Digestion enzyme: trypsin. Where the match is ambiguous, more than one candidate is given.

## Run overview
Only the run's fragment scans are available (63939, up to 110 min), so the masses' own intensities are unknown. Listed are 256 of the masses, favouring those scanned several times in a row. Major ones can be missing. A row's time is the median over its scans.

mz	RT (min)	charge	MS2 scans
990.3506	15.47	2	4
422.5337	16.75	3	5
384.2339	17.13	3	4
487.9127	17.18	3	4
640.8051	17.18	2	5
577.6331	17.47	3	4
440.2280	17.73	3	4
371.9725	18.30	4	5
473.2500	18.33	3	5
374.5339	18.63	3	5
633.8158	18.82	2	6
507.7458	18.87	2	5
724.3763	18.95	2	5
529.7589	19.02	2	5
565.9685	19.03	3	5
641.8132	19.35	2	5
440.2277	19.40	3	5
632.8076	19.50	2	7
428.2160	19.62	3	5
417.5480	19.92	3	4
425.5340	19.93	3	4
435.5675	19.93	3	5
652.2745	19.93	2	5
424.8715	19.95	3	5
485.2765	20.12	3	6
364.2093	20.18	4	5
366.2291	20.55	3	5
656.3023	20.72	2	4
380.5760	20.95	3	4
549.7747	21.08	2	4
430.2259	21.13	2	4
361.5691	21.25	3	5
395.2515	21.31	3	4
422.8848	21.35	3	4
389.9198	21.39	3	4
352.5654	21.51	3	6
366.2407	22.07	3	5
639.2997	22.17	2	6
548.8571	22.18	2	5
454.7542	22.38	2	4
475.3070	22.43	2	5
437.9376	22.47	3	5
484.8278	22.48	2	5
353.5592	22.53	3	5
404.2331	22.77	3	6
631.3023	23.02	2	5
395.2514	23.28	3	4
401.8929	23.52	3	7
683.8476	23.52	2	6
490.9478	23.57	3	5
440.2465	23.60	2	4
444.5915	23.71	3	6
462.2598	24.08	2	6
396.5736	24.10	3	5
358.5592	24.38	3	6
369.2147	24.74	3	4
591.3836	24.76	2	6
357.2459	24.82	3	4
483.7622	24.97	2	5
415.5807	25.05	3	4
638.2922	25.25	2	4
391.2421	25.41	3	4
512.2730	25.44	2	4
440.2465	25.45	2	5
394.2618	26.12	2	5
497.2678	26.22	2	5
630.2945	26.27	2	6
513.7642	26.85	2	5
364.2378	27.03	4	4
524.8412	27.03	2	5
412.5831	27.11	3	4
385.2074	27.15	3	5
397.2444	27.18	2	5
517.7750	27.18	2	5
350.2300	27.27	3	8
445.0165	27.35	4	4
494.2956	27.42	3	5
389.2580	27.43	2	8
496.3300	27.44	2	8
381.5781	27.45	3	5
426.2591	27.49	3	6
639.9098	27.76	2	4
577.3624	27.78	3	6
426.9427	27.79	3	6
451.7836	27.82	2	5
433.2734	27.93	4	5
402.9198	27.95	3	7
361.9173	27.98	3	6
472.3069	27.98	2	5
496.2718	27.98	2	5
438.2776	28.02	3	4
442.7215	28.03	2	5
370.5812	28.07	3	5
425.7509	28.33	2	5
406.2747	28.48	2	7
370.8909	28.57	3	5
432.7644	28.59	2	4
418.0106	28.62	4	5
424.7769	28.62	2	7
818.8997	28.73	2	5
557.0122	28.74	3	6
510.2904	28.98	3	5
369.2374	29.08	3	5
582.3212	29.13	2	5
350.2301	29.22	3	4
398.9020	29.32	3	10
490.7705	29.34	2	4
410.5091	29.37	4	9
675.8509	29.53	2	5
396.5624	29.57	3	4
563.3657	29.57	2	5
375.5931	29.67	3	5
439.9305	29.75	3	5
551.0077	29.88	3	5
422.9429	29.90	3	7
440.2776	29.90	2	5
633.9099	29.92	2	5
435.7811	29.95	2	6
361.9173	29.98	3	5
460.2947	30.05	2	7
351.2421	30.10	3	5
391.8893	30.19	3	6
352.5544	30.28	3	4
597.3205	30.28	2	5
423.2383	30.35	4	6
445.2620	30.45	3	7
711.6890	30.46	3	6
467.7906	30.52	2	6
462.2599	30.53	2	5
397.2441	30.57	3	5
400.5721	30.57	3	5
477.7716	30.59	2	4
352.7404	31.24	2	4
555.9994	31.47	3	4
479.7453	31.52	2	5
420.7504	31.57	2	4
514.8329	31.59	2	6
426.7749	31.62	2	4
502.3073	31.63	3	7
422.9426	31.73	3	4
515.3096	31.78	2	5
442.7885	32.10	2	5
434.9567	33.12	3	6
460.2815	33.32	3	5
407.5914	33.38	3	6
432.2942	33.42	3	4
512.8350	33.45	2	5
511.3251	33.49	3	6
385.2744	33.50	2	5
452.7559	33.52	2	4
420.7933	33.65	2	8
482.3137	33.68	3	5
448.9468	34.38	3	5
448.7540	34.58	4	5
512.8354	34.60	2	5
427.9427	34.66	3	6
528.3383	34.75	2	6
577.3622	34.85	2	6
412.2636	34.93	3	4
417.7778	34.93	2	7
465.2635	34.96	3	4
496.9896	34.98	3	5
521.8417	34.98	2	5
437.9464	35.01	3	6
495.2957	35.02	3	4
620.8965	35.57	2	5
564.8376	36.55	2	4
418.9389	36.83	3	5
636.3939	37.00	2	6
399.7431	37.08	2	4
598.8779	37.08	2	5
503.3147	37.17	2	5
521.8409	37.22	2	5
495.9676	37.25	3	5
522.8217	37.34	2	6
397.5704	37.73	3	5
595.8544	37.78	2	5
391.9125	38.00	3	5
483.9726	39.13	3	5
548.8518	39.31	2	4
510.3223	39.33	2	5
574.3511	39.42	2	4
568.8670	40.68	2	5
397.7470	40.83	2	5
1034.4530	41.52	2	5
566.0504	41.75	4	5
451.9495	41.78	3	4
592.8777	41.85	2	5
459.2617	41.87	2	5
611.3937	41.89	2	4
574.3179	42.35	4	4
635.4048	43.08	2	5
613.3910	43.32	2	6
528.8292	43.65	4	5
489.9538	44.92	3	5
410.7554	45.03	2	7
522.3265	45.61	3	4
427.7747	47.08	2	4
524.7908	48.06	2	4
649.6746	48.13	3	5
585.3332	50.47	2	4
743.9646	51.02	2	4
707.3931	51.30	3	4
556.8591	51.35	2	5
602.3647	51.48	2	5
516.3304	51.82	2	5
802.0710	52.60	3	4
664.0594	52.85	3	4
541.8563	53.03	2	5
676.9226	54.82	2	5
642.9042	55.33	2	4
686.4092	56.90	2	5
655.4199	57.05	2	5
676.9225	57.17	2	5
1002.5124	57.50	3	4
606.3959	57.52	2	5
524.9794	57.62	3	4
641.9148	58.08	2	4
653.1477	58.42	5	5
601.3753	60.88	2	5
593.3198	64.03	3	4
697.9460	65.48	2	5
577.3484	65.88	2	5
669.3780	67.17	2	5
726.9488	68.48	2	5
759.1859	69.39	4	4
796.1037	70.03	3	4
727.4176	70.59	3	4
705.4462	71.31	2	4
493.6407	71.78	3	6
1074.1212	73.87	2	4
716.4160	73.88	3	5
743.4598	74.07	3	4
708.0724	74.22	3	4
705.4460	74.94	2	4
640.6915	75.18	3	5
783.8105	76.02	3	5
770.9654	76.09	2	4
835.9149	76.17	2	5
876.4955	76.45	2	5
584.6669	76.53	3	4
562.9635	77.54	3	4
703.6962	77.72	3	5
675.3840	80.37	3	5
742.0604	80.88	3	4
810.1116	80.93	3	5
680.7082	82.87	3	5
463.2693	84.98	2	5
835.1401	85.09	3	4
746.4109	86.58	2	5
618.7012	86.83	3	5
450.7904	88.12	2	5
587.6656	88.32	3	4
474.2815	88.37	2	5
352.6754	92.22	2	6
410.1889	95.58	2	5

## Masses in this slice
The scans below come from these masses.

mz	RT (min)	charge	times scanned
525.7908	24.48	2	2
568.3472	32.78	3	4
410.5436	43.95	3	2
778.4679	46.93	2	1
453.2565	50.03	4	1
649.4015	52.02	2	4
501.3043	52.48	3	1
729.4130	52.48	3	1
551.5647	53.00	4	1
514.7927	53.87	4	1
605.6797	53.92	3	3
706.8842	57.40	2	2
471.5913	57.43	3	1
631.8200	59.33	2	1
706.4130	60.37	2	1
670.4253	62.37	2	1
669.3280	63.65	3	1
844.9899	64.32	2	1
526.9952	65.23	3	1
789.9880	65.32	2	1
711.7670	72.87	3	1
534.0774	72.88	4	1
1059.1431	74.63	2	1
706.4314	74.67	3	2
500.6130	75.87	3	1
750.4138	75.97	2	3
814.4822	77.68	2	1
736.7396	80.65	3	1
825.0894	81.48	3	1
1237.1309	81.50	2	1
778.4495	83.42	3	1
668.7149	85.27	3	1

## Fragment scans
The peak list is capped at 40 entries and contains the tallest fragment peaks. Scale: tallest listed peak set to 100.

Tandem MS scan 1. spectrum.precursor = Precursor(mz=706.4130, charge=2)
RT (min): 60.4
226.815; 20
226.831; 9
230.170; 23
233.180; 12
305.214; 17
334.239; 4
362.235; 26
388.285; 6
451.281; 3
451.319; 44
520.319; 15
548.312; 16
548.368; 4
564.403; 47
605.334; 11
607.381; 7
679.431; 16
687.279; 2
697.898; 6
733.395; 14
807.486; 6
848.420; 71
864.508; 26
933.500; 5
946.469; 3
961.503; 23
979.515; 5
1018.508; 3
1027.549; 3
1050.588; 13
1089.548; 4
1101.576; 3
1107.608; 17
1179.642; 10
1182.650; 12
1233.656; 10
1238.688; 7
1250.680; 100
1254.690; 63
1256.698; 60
Fragment assignments:
mz,ion
848.420,b5
564.403,y2
451.319,y1
864.508,y5
362.235,b1
961.503,b6
305.214,intact tag
548.312,b2
679.431,y3
520.319,a2
733.395,b4
1050.588,y6
605.334,b3
807.486,y4
697.898,precursor-17(2+)
334.239,a1
Candidate sequences:
1) (tmtpro)-GWGQDLK(tmtpro) [99%]

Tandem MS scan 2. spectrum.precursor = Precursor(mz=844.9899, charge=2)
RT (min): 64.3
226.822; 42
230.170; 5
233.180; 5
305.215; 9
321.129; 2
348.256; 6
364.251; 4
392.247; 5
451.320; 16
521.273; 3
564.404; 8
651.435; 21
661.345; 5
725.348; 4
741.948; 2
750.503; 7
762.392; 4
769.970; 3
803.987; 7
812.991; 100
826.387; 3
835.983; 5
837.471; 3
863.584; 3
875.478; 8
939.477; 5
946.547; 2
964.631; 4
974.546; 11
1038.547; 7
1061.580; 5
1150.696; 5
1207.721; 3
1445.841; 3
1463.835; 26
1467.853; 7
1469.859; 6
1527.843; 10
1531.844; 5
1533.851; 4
Fragment assignments:
mz,ion
812.991,precursor-64(2+)
651.435,y3
451.320,y1
974.546,b7-64
305.215,intact tag
875.478,b6-64
564.404,y2
1038.547,b7
750.503,y4
1061.580,b8-64
392.247,b1
661.345,b4-64
1150.696,y8
939.477,b6
835.983,precursor-18(2+)
762.392,b5-64
364.251,a1
964.631,y6
725.348,b4
826.387,b5
863.584,y5
521.273,b2-18
Candidate sequences:
1) (tmtpro)-SM(ox)GETLVSLK(tmtpro) [99%]

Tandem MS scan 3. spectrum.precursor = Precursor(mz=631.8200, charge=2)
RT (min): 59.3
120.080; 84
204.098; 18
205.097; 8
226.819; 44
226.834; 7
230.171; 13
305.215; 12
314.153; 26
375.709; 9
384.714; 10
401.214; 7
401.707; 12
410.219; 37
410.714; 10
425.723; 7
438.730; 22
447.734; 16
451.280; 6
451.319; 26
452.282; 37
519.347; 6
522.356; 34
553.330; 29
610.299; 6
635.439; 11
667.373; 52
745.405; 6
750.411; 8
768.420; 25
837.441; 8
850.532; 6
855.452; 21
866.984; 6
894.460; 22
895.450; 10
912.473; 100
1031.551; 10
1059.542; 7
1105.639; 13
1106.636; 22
Fragment assignments:
mz,ion
912.473,b6
120.080,imm(F)
667.373,b3
452.282,b1
553.330,b2
768.420,b4
894.460,b6-18
855.452,b5
204.098,y2
305.215,intact tag
1031.551,a7
895.450,b6-17
750.411,b4-18
837.441,b5-18
205.097,GF internal
1059.542,b7
Candidate sequences:
1) (tmtpro)-FTNTSGFAN [99%]

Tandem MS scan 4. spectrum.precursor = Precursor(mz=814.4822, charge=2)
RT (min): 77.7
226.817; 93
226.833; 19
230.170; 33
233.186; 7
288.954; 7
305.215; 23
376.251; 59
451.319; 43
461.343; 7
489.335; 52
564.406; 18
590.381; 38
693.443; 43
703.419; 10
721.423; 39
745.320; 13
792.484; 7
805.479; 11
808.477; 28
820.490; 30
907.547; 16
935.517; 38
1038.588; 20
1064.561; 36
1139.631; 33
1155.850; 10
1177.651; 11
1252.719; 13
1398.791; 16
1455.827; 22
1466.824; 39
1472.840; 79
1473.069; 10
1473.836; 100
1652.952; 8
Fragment assignments:
mz,ion
376.251,b1
489.335,b2
693.443,y3
451.319,y1
721.423,b4
935.517,b6
590.381,b3
1064.561,b7
1139.631,y7
820.490,b5
808.477,y4
305.215,intact tag
1038.588,y6
564.406,y2
907.547,y5
1252.719,y8
1177.651,b8
805.479,precursor-18(2+)
703.419,b4-18
461.343,a2
Candidate sequences:
1) (tmtpro)-AITMVDELK(tmtpro) [99%]

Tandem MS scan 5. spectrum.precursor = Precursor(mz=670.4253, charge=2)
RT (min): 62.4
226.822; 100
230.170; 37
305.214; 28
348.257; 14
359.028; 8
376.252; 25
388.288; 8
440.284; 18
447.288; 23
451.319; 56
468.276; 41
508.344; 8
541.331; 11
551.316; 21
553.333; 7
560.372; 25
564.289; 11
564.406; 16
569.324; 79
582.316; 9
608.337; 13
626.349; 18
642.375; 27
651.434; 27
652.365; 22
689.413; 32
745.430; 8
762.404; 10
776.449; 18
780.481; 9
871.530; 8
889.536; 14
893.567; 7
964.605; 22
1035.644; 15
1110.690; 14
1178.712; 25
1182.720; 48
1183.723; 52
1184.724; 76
Fragment assignments:
mz,ion
451.319,y1
689.413,b4
305.214,intact tag
651.434,y3
376.252,b1
560.372,b3
447.288,b2
964.605,y6
776.449,b5
564.406,y2
889.536,b6
348.257,a1
780.481,y4
871.530,b6-18
893.567,y5
Candidate sequences:
1) (tmtpro)-AALESLK(tmtpro) [99%]

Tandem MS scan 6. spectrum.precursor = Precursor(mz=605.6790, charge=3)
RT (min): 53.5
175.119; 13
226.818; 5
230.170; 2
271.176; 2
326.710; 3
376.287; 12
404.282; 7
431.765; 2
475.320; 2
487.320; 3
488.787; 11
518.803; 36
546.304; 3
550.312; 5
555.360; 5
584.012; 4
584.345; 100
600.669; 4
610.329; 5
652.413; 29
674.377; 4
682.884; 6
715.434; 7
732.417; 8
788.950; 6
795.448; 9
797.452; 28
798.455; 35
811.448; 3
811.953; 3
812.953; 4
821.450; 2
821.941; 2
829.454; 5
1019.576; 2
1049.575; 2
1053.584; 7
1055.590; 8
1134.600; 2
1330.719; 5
Fragment assignments:
mz,ion
584.345,precursor-64(3+)
518.803,y9(2+)
652.413,y6
175.119,y1
376.287,a1
404.282,b1
715.434,b4-64
555.360,y5
326.710,y6(2+)
487.320,b2-64
811.953,b12-18(2+)
1134.600,y10-17
271.176,y2-17
1019.576,y9-17
Candidate sequences:
1) (tmtpro)-VM(ox)IDNNRPPAVLR [90%]

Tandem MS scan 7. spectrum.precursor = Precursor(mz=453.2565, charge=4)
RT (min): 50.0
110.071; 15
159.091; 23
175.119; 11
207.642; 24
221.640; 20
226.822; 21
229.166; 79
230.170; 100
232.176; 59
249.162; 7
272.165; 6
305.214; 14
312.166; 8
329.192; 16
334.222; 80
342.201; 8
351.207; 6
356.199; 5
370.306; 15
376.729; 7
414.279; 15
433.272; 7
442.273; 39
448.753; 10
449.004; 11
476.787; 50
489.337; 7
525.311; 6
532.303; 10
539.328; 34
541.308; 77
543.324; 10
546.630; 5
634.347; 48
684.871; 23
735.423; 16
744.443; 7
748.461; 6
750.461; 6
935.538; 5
Fragment assignments:
mz,ion
541.308,y10(2+)
476.787,y9(2+)
634.347,y11(2+)
442.273,b1
539.328,y5
159.091,imm(W)
684.871,b9(2+)
221.640,b1(2+)
735.423,y7-17
329.192,y3
110.071,imm(H)
414.279,a1
305.214,intact tag
449.004,precursor-17(4+)
175.119,y1
543.324,b2
448.753,precursor-18(4+)
532.303,y10-18(2+)
312.166,y3-17
433.272,y8(2+)
376.729,y7(2+)
525.311,b2-18
272.165,b2(2+)
356.199,b3-18(2+)
935.538,y9-17
Candidate sequences:
1) (tmtpro)-HTWESIGRPLPGR [99%]

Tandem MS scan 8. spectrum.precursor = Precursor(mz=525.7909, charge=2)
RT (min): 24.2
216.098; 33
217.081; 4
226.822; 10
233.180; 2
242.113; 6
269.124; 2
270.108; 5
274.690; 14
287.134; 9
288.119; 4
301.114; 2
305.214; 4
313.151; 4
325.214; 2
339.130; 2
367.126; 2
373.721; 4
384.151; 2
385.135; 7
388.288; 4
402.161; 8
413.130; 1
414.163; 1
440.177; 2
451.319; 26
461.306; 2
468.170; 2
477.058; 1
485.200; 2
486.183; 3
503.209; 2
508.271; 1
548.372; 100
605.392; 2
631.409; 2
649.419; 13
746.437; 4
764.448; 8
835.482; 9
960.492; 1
Fragment assignments:
mz,ion
548.372,y2
216.098,b2
451.319,y1
649.419,y3
287.134,b3
835.482,y5
402.161,b4
764.448,y4
385.135,b4-17
270.108,b3-17
746.437,y4-18
373.721,y4-18(2+)
305.214,intact tag
217.081,DT internal
288.119,ADT internal
486.183,b5-17
384.151,b4-18
269.124,b3-18
301.114,NAD internal
631.409,y3-18
503.209,b5
485.200,b5-18
Candidate sequences:
1) TNADTPK(tmtpro) [99%]

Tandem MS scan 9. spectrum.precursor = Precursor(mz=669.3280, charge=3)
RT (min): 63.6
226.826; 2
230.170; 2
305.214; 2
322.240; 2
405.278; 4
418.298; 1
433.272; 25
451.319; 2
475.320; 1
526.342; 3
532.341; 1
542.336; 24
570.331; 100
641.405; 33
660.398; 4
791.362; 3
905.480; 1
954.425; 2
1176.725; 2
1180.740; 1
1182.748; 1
Fragment assignments:
mz,ion
660.398,b4
791.362,y8
305.214,intact tag
954.425,y9
532.341,b3
475.320,b2
905.480,b6
Candidate sequences:
1) (tmtpro)-GLGQMNFYGTNESGAR [90%]

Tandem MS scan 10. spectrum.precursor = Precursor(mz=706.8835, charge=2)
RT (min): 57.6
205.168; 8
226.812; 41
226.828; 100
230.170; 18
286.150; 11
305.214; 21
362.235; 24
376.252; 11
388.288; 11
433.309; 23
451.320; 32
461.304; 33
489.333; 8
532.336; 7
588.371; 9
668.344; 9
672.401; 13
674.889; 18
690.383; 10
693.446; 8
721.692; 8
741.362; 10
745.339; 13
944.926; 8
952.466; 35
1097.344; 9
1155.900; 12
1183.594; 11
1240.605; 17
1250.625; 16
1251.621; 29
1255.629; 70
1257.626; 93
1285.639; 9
Fragment assignments:
mz,ion
952.466,y8
461.304,b2
362.235,b1
433.309,a2
305.214,intact tag
672.401,b4
286.150,y2-17
741.362,y6
Candidate sequences:
1) (tmtpro)-GVPNYFGAQR [90%]

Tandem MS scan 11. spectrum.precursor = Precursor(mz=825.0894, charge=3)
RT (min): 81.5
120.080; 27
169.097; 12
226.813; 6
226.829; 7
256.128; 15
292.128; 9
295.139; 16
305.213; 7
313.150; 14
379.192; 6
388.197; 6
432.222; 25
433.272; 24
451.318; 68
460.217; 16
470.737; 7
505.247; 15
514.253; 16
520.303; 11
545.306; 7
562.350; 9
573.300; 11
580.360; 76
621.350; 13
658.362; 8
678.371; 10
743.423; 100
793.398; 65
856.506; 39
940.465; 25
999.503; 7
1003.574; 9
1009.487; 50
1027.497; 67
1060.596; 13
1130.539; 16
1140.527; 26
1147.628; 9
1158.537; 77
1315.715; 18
Fragment assignments:
mz,ion
743.423,y3
1158.537,b8
580.360,y2
451.318,y1
1027.497,b7
793.398,b5
1009.487,b7-18
856.506,y4
120.080,imm(F)
1140.527,b8-18
940.465,b6
433.272,b1
1315.715,y9
460.217,PASGF internal
1130.539,a8
256.128,PAS internal
313.150,PASG internal
621.350,b3
1060.596,y6
169.097,PA internal
520.303,b2
573.300,PASGFL internal
678.371,b4
1147.628,y7
562.350,y2-18
1003.574,y5
292.128,SGF internal
658.362,y9(2+)
305.213,intact tag
999.503,a7
Candidate sequences:
1) (tmtpro)-QSTGDFSMPASGFLYEK(tmtpro) [99%]

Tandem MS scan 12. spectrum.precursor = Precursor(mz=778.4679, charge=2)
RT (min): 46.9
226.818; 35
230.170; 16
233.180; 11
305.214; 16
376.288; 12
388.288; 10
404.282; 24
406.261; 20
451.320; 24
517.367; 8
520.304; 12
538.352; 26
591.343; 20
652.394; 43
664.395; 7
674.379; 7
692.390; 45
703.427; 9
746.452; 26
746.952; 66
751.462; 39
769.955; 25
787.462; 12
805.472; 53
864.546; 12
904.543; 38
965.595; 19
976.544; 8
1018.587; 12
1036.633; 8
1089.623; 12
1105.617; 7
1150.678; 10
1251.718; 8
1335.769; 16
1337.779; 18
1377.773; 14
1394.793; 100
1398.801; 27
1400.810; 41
Fragment assignments:
mz,ion
805.472,b5
692.390,b4
652.394,y3
751.462,y4
904.543,b6
538.352,y2
769.955,precursor-17(2+)
451.320,y1
591.343,b3
406.261,b1
965.595,y6
305.214,intact tag
1018.587,b7
787.462,b5-18
864.546,y5
520.304,b2
1150.678,y8
1036.633,y7
1105.617,b8
674.379,b4-18
664.395,a4
Candidate sequences:
1) (tmtpro)-TNATIVNSK(tmtpro) [99%]

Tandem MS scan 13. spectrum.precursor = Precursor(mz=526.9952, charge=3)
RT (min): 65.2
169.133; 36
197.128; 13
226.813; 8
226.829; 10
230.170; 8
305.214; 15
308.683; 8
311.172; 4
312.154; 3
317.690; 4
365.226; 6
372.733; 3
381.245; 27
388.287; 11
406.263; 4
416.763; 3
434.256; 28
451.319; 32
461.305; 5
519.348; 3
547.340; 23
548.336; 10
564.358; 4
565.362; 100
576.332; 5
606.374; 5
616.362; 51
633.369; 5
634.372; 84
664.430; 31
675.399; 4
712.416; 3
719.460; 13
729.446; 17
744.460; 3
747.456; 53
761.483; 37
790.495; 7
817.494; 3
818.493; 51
Fragment assignments:
mz,ion
565.362,y2
634.372,b3
747.456,b4
616.362,b3-18
818.493,b5
761.483,y4
169.133,PV-28 internal
451.319,y1
664.430,y3
434.256,b1
381.245,y4(2+)
547.340,b2
729.446,b4-18
305.214,intact tag
197.128,PV internal
719.460,a4
548.336,y2-17
790.495,a5
606.374,a3
564.358,y8-18(2+)
406.263,a1
311.172,PVN internal
744.460,y4-17
372.733,y4-17(2+)
416.763,y5(2+)
519.348,a2
Candidate sequences:
1) (tmtpro)-EISLAPVNK(tmtpro) [99%]

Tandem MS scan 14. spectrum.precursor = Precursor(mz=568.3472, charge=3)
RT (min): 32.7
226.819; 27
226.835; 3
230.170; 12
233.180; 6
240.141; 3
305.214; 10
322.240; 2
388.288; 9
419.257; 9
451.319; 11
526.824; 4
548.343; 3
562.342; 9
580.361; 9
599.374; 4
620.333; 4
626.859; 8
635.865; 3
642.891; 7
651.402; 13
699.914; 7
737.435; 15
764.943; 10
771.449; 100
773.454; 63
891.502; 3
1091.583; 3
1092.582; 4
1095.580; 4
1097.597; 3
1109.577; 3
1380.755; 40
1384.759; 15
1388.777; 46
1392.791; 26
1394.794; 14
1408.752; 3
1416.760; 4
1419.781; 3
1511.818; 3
Fragment assignments:
mz,ion
651.402,y3
451.319,y1
305.214,intact tag
580.361,y2
562.342,b5(2+)
419.257,b1
626.859,b6(2+)
642.891,y6(2+)
620.333,b3
526.824,b4(2+)
599.374,y5(2+)
Candidate sequences:
1) (tmtpro)-NSNK(tmtpro)AEK(tmtpro) [90%]

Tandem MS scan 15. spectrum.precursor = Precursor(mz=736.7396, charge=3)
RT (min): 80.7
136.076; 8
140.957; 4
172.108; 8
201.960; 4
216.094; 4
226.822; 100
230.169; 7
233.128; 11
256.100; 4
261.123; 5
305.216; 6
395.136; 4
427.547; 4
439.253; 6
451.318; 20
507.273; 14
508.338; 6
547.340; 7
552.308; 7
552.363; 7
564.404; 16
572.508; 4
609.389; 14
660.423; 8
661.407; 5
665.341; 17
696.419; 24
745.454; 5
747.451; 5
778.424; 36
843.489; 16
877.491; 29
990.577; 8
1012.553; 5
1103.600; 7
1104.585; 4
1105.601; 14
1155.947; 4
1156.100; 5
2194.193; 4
Fragment assignments:
mz,ion
778.424,b5
877.491,b6
696.419,y4
451.318,y1
665.341,b4
843.489,y5
507.273,b2
1105.601,b8
609.389,y3
233.128,PY-28 internal
990.577,b7
136.076,imm(Y)
552.363,y2
552.308,y7(2+)
1103.600,y7
305.216,intact tag
261.123,PY internal
Candidate sequences:
1) (tmtpro)-SN(deam)TGLVIDPYFSGTK(tmtpro) [98%]

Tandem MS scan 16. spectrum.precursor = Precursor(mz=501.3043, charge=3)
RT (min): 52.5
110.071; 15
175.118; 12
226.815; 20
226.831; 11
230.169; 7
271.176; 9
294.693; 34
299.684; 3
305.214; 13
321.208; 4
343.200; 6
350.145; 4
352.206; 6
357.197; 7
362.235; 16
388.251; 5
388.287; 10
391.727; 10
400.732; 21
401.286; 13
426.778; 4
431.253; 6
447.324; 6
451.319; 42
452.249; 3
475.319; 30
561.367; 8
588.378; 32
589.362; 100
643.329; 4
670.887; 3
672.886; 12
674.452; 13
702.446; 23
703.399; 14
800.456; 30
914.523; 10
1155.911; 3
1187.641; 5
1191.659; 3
Fragment assignments:
mz,ion
589.362,b3
451.319,y1
294.693,y2(2+)
588.378,y2
475.319,b2
800.456,y4
702.446,b4
400.732,y4(2+)
362.235,b1
110.071,imm(H)
703.399,y3
305.214,intact tag
674.452,a4
914.523,b6
391.727,y4-18(2+)
561.367,a3
447.324,a2
352.206,y3(2+)
343.200,y3-18(2+)
350.145,PDH internal
Candidate sequences:
1) (tmtpro)-GINIPDHK(tmtpro) [99%]

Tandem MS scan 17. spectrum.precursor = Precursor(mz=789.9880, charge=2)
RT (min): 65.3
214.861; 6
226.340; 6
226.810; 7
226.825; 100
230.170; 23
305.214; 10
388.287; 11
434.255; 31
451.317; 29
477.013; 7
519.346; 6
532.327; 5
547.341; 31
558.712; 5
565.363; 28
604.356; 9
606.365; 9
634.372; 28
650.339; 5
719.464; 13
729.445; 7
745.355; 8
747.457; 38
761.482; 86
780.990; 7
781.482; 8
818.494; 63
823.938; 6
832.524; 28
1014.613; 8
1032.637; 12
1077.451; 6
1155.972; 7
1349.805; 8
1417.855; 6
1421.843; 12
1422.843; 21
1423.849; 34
Same neutral mass as scan 13, in a different charge state and at about the same time. Recurring here: that scan's b1, b2, b3, b4, b5, y1, y2 and y4.
Fragment assignments:
mz,ion
761.482,y4
818.494,b5
747.457,b4
434.255,b1
547.341,b2
451.317,y1
634.372,b3
565.363,y2
832.524,y5
719.464,a4
1032.637,y7
305.214,intact tag
1014.613,b7
781.482,precursor-17(2+)
729.445,b4-18
780.990,precursor-18(2+)
519.346,a2
Candidate sequences:
1) (tmtpro)-EISLAPVNK(tmtpro) [99%]

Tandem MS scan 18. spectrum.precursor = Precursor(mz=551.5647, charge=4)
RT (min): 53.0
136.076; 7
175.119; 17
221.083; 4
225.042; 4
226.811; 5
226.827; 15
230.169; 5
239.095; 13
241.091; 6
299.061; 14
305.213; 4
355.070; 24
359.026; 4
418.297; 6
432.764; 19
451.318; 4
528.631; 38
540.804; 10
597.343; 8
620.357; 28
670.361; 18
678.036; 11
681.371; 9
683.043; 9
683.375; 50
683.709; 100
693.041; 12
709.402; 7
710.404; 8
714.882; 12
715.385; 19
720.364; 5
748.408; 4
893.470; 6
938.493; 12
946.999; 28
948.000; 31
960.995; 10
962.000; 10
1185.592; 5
Fragment assignments:
mz,ion
528.631,y10(3+)
620.357,b3
432.764,y4(2+)
670.361,b9(2+)
175.119,y1
540.804,y6(2+)
597.343,y7(2+)
136.076,imm(Y)
893.470,y12(2+)
418.297,b1
305.213,intact tag
748.408,y9-17(2+)
Candidate sequences:
1) (tmtpro)-LSDAYRITDK(tmtpro)QER [99%]

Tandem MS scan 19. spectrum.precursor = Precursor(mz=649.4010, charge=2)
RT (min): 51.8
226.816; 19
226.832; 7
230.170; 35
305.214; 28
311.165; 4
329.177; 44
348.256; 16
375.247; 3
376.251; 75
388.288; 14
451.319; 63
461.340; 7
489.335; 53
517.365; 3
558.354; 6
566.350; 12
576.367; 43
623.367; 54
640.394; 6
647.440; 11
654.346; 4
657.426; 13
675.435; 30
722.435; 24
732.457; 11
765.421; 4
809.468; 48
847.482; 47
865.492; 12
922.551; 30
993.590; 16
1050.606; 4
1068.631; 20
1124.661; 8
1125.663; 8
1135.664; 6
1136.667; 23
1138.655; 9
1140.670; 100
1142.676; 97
Fragment assignments:
mz,ion
376.251,b1
451.319,y1
623.367,y3
489.335,b2
809.468,y5
847.482,b6
576.367,b3
922.551,y6
675.435,b4
305.214,intact tag
722.435,y4
348.256,a1
657.426,b4-18
566.350,y2
647.440,a4
732.457,b5
461.340,a2
640.394,precursor-18(2+)
558.354,b3-18
Candidate sequences:
1) (tmtpro)-AISVGDK(tmtpro) [99%]

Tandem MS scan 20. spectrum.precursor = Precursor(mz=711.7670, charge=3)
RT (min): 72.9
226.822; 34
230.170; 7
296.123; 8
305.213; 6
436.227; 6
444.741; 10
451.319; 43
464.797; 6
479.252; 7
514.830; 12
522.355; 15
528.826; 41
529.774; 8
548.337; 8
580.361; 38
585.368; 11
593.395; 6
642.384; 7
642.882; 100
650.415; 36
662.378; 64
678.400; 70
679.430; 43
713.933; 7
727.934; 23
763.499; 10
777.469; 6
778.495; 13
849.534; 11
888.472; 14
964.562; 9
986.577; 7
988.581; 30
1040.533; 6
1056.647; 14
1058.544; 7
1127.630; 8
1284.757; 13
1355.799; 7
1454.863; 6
Fragment assignments:
mz,ion
642.882,b9(2+)
678.400,b10(2+)
451.319,y1
679.430,y3
528.826,b7(2+)
580.361,y2
727.934,b11(2+)
1056.647,b7
1284.757,b9
778.495,y4
849.534,y5
585.368,b8(2+)
964.562,y6
1355.799,b10
305.213,intact tag
1454.863,b11
464.797,b6(2+)
777.469,b12(2+)
Candidate sequences:
1) (tmtpro)-RPVSLAQIDAVVEK(tmtpro) [99%]

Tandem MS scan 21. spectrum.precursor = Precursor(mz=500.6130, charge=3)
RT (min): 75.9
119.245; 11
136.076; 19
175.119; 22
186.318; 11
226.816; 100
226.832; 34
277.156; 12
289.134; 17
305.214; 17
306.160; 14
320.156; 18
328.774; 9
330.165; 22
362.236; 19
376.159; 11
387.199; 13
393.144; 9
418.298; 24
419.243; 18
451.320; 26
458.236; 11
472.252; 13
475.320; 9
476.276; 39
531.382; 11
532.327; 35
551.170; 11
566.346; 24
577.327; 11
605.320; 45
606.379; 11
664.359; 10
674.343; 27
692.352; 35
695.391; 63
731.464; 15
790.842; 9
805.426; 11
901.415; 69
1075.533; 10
Fragment assignments:
mz,ion
695.391,y5
605.320,b3
476.276,b2
692.352,b4
532.327,y4
674.343,b4-18
175.119,y1
330.165,ESI internal
362.236,b1
136.076,imm(Y)
419.243,y3
305.214,intact tag
289.134,y2-17
306.160,y2
277.156,IY internal
577.327,a3
664.359,a4
Candidate sequences:
1) (tmtpro)-GNESIYLLMR [99%]

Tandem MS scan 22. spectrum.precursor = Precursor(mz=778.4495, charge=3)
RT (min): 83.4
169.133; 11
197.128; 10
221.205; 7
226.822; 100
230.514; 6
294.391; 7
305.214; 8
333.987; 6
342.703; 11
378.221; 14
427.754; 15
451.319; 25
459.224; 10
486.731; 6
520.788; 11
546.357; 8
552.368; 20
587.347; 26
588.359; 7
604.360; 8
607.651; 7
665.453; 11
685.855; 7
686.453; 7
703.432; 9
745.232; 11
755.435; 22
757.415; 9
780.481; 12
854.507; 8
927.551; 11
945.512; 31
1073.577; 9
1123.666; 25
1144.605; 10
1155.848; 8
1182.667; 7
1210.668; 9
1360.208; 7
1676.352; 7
Fragment assignments:
mz,ion
587.347,b3
1123.666,y7
451.319,y1
755.435,b5
552.368,y2
780.481,y4
927.551,y5
665.453,y3
459.224,PVFD internal
1210.668,b10
305.214,intact tag
854.507,b6
Candidate sequences:
1) (tmtpro)-PNAPAVEGAVPVFDITK(tmtpro) [99%]

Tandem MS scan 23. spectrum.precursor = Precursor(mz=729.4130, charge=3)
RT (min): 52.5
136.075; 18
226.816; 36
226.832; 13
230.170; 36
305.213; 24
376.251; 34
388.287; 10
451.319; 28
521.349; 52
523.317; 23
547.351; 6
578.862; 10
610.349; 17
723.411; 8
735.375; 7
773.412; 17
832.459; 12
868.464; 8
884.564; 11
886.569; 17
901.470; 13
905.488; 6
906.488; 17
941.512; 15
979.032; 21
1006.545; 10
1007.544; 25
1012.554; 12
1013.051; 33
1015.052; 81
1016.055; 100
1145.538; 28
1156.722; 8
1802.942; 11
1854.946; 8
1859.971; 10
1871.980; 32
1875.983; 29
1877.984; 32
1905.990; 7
Fragment assignments:
mz,ion
521.349,y4(2+)
376.251,b1
1145.538,b7
451.319,y1
305.213,intact tag
523.317,b2
136.075,imm(Y)
773.412,b4
610.349,b3
901.470,b5
832.459,y9(2+)
578.862,y5(2+)
1156.722,y5
868.464,b10(2+)
723.411,precursor-18(3+)
Candidate sequences:
1) (tmtpro)-AFSYQEDGTK(tmtpro)K(tmtpro) [99%]

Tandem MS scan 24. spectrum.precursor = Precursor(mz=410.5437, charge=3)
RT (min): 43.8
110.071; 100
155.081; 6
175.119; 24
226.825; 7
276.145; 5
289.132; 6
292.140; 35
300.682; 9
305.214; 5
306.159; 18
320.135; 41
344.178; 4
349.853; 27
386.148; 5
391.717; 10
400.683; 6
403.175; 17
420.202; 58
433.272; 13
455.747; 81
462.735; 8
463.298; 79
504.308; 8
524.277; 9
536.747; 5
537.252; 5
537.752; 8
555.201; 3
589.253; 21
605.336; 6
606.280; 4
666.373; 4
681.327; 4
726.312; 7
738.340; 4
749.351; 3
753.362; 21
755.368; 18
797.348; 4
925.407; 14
Fragment assignments: none made
Candidate sequences: unassigned

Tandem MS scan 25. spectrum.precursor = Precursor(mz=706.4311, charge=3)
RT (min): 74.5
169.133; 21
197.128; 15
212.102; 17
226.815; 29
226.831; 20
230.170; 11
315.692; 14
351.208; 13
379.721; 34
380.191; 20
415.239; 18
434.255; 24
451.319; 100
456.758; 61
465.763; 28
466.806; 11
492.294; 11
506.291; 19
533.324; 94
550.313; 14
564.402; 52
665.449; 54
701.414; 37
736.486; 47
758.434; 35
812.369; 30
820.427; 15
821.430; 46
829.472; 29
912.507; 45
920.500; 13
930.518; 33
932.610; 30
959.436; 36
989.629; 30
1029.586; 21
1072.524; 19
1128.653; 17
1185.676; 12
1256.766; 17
Fragment assignments:
mz,ion
451.319,y1
533.324,b2
665.449,y3
564.402,y2
736.486,y4
912.507,b7-18
701.414,b4
758.434,b5
930.518,b7
932.610,y6
989.629,y7
829.472,b6
434.255,b1
169.133,VP-28 internal
1029.586,b8
1128.653,b9
197.128,VP internal
1185.676,b10
466.806,y6(2+)
Candidate sequences:
1) (tmtpro)-EVPAGATVVGPVATLK(tmtpro) [99%]

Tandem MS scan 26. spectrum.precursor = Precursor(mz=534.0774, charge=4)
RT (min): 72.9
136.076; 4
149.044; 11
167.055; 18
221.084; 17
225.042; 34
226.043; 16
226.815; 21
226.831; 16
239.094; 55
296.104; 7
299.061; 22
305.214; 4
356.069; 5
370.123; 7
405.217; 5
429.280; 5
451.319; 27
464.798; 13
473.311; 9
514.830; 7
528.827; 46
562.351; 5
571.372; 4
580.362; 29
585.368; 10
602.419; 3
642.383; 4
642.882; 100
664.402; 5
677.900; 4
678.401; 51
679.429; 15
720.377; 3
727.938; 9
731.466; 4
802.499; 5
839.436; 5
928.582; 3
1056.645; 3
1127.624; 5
Same neutral mass as scan 20, in a different charge state and at about the same time. Shared peaks include scan 20's b7(2+), b8(2+), b9(2+), b10(2+), b11(2+), y1, y2 and y3.
Fragment assignments:
mz,ion
642.882,b9(2+)
678.401,b10(2+)
528.827,b7(2+)
580.362,y2
451.319,y1
679.429,y3
464.798,b6(2+)
585.368,b8(2+)
727.938,b11(2+)
429.280,b5(2+)
562.351,y2-18
305.214,intact tag
1056.645,b7
928.582,b6
Candidate sequences:
1) (tmtpro)-RPVSLAQIDAVVEK(tmtpro) [99%]

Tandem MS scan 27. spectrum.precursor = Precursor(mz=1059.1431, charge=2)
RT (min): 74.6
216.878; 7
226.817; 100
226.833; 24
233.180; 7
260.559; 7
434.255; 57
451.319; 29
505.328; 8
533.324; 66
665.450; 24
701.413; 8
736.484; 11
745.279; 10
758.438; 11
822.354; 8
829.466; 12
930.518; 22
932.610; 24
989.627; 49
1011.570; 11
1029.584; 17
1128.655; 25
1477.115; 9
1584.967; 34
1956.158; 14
Same neutral mass as scan 25, in a different charge state and at about the same time. The peaks in common include scan 25's b7, b8, b9, y1, y3, y4, y6 and y7.
Fragment assignments:
mz,ion
533.324,b2
434.255,b1
989.627,y7
1584.967,y14
451.319,y1
1128.655,b9
665.450,y3
932.610,y6
930.518,b7
1029.584,b8
829.466,b6
736.484,y4
1011.570,b8-18
758.438,b5
505.328,a2
701.413,b4
Candidate sequences:
1) (tmtpro)-EVPAGATVVGPVATLK(tmtpro) [99%]

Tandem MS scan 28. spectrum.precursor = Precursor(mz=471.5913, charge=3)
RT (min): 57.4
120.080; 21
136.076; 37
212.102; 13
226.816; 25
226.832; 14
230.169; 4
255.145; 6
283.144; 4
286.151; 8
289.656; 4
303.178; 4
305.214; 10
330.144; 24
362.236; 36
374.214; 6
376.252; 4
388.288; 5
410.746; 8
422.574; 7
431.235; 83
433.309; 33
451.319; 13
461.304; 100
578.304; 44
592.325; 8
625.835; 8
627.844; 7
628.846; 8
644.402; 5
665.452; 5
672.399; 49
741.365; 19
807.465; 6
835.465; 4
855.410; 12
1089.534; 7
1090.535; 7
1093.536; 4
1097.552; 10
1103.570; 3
Same neutral mass as scan 10, in a different charge state and at about the same time. Shared peaks include that scan's b1, b2, b4 and y6.
Fragment assignments:
mz,ion
461.304,b2
431.235,y4
672.399,b4
578.304,y5
136.076,imm(Y)
362.236,b1
433.309,a2
120.080,imm(F)
741.365,y6
212.102,PN internal
855.410,y7
305.214,intact tag
286.151,y2-17
807.465,a5
374.214,y3
644.402,a4
289.656,y5(2+)
303.178,y2
835.465,b5
Candidate sequences:
1) (tmtpro)-GVPNYFGAQR [99%]

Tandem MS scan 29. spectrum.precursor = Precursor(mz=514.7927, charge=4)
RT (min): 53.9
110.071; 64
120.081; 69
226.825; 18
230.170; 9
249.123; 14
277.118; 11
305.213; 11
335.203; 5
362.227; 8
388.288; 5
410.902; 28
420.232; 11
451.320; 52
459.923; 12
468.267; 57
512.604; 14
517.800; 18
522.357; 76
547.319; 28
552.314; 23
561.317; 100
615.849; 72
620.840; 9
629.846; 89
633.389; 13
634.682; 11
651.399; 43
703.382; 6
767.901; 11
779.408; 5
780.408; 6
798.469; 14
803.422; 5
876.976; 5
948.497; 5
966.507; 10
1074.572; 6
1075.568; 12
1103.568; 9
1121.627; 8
Fragment assignments:
mz,ion
561.317,b7(2+)
629.846,b8(2+)
522.357,y2
120.081,imm(F)
110.071,imm(H)
468.267,b5(2+)
451.320,y1
651.399,y3
552.314,b7-18(2+)
517.800,b6(2+)
798.469,y4
249.123,FE-28 internal
633.389,y3-18
305.213,intact tag
420.232,b8(3+)
277.118,FE internal
767.901,b10(2+)
620.840,b8-18(2+)
362.227,b3(2+)
1121.627,b7
703.382,b9(2+)
803.422,b11(2+)
Candidate sequences:
1) (tmtpro)-YVRPDVSHFEAK(tmtpro) [99%]

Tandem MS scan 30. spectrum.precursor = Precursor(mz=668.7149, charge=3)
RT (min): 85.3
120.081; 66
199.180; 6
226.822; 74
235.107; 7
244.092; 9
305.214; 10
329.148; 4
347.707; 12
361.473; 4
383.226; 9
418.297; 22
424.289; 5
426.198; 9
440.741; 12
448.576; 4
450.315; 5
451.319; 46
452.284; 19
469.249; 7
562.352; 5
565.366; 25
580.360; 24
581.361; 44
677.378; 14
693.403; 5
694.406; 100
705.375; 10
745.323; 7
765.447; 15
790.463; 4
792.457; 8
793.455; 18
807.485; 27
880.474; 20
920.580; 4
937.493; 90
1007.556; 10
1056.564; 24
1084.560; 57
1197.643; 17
Fragment assignments:
mz,ion
694.406,b3
937.493,b6
120.081,imm(F)
1084.560,b7
451.319,y1
807.485,y4
565.366,b2
580.360,y2
1056.564,a7
880.474,b5
452.284,b1
1197.643,b8
765.447,b4
677.378,y3-17
347.707,y3(2+)
305.214,intact tag
244.092,NE internal
562.352,y2-18
424.289,a1
790.463,y4-17
920.580,y5
Candidate sequences:
1) (tmtpro)-FIEADGFLINEK(tmtpro) [99%]

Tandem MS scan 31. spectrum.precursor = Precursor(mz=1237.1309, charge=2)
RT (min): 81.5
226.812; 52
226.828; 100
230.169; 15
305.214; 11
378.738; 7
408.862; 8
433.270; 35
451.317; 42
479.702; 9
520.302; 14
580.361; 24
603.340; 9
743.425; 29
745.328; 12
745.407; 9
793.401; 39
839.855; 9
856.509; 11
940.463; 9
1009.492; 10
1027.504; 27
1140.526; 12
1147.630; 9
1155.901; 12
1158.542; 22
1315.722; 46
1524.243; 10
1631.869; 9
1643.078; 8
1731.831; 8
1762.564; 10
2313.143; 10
The same neutral mass as scan 11, in a different charge state and at about the same time. Recurring here: scan 11's b7, b8, y1, y2, y3, y4, y7 and y9.
Fragment assignments:
mz,ion
1315.722,y9
451.317,y1
793.401,b5
433.270,b1
743.425,y3
1027.504,b7
580.361,y2
1158.542,b8
520.302,b2
1140.526,b8-18
305.214,intact tag
856.509,y4
1009.492,b7-18
1147.630,y7
603.340,b3-18
940.463,b6
Candidate sequences:
1) (tmtpro)-QSTGDFSMPASGFLYEK(tmtpro) [99%]

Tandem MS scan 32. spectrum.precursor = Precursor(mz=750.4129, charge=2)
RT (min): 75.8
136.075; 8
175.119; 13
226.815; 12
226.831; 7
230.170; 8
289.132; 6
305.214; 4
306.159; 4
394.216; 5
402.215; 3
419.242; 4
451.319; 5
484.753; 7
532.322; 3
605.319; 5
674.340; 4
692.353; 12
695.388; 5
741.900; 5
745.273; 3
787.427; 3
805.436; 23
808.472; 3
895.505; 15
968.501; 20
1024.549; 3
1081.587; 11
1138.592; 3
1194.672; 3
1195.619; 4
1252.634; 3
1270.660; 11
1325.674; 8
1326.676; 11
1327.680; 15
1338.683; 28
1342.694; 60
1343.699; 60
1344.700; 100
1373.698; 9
The same neutral mass as scan 21, at another charge and at about the same time. Shared peaks include scan 21's b3, b4, y1, y2, y3, y4 and y5.
Fragment assignments:
mz,ion
805.436,b5
968.501,b6
895.505,y7
175.119,y1
692.353,b4
1081.587,b7
136.075,imm(Y)
289.132,y2-17
695.388,y5
605.319,b3
741.900,precursor-17(2+)
419.242,y3
674.340,b4-18
305.214,intact tag
306.159,y2
402.215,y3-17
787.427,b5-18
1138.592,y9
1024.549,y8
1194.672,b8
532.322,y4
808.472,y6
Candidate sequences:
1) (tmtpro)-GNESIYLLMR [99%]

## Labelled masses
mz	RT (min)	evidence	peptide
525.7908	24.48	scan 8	TNADTPK(tmtpro)
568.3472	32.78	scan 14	(tmtpro)-NSNK(tmtpro)AEK(tmtpro)
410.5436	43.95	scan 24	not assigned
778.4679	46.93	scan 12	(tmtpro)-TNATIVNSK(tmtpro)
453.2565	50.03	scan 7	(tmtpro)-HTWESIGRPLPGR
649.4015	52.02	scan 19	(tmtpro)-AISVGDK(tmtpro)
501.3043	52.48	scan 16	(tmtpro)-GINIPDHK(tmtpro)
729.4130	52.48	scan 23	(tmtpro)-AFSYQEDGTK(tmtpro)K(tmtpro)
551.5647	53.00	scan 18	(tmtpro)-LSDAYRITDK(tmtpro)QER
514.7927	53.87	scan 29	(tmtpro)-YVRPDVSHFEAK(tmtpro)
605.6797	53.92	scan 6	(tmtpro)-VM(ox)IDNNRPPAVLR
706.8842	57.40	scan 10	(tmtpro)-GVPNYFGAQR
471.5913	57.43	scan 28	(tmtpro)-GVPNYFGAQR
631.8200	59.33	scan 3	(tmtpro)-FTNTSGFAN
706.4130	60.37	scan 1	(tmtpro)-GWGQDLK(tmtpro)
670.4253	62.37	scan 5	(tmtpro)-AALESLK(tmtpro)
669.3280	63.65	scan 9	(tmtpro)-GLGQMNFYGTNESGAR
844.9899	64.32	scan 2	(tmtpro)-SM(ox)GETLVSLK(tmtpro)
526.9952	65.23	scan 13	(tmtpro)-EISLAPVNK(tmtpro)
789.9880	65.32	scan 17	(tmtpro)-EISLAPVNK(tmtpro)
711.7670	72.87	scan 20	(tmtpro)-RPVSLAQIDAVVEK(tmtpro)
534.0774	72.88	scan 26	(tmtpro)-RPVSLAQIDAVVEK(tmtpro)
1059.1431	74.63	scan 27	(tmtpro)-EVPAGATVVGPVATLK(tmtpro)
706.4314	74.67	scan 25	(tmtpro)-EVPAGATVVGPVATLK(tmtpro)
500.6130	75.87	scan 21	(tmtpro)-GNESIYLLMR
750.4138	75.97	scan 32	(tmtpro)-GNESIYLLMR
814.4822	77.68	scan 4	(tmtpro)-AITMVDELK(tmtpro)
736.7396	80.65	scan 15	(tmtpro)-SN(deam)TGLVIDPYFSGTK(tmtpro)
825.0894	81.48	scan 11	(tmtpro)-QSTGDFSMPASGFLYEK(tmtpro)
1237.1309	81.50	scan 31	(tmtpro)-QSTGDFSMPASGFLYEK(tmtpro)
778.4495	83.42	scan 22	(tmtpro)-PNAPAVEGAVPVFDITK(tmtpro)
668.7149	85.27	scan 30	(tmtpro)-FIEADGFLINEK(tmtpro)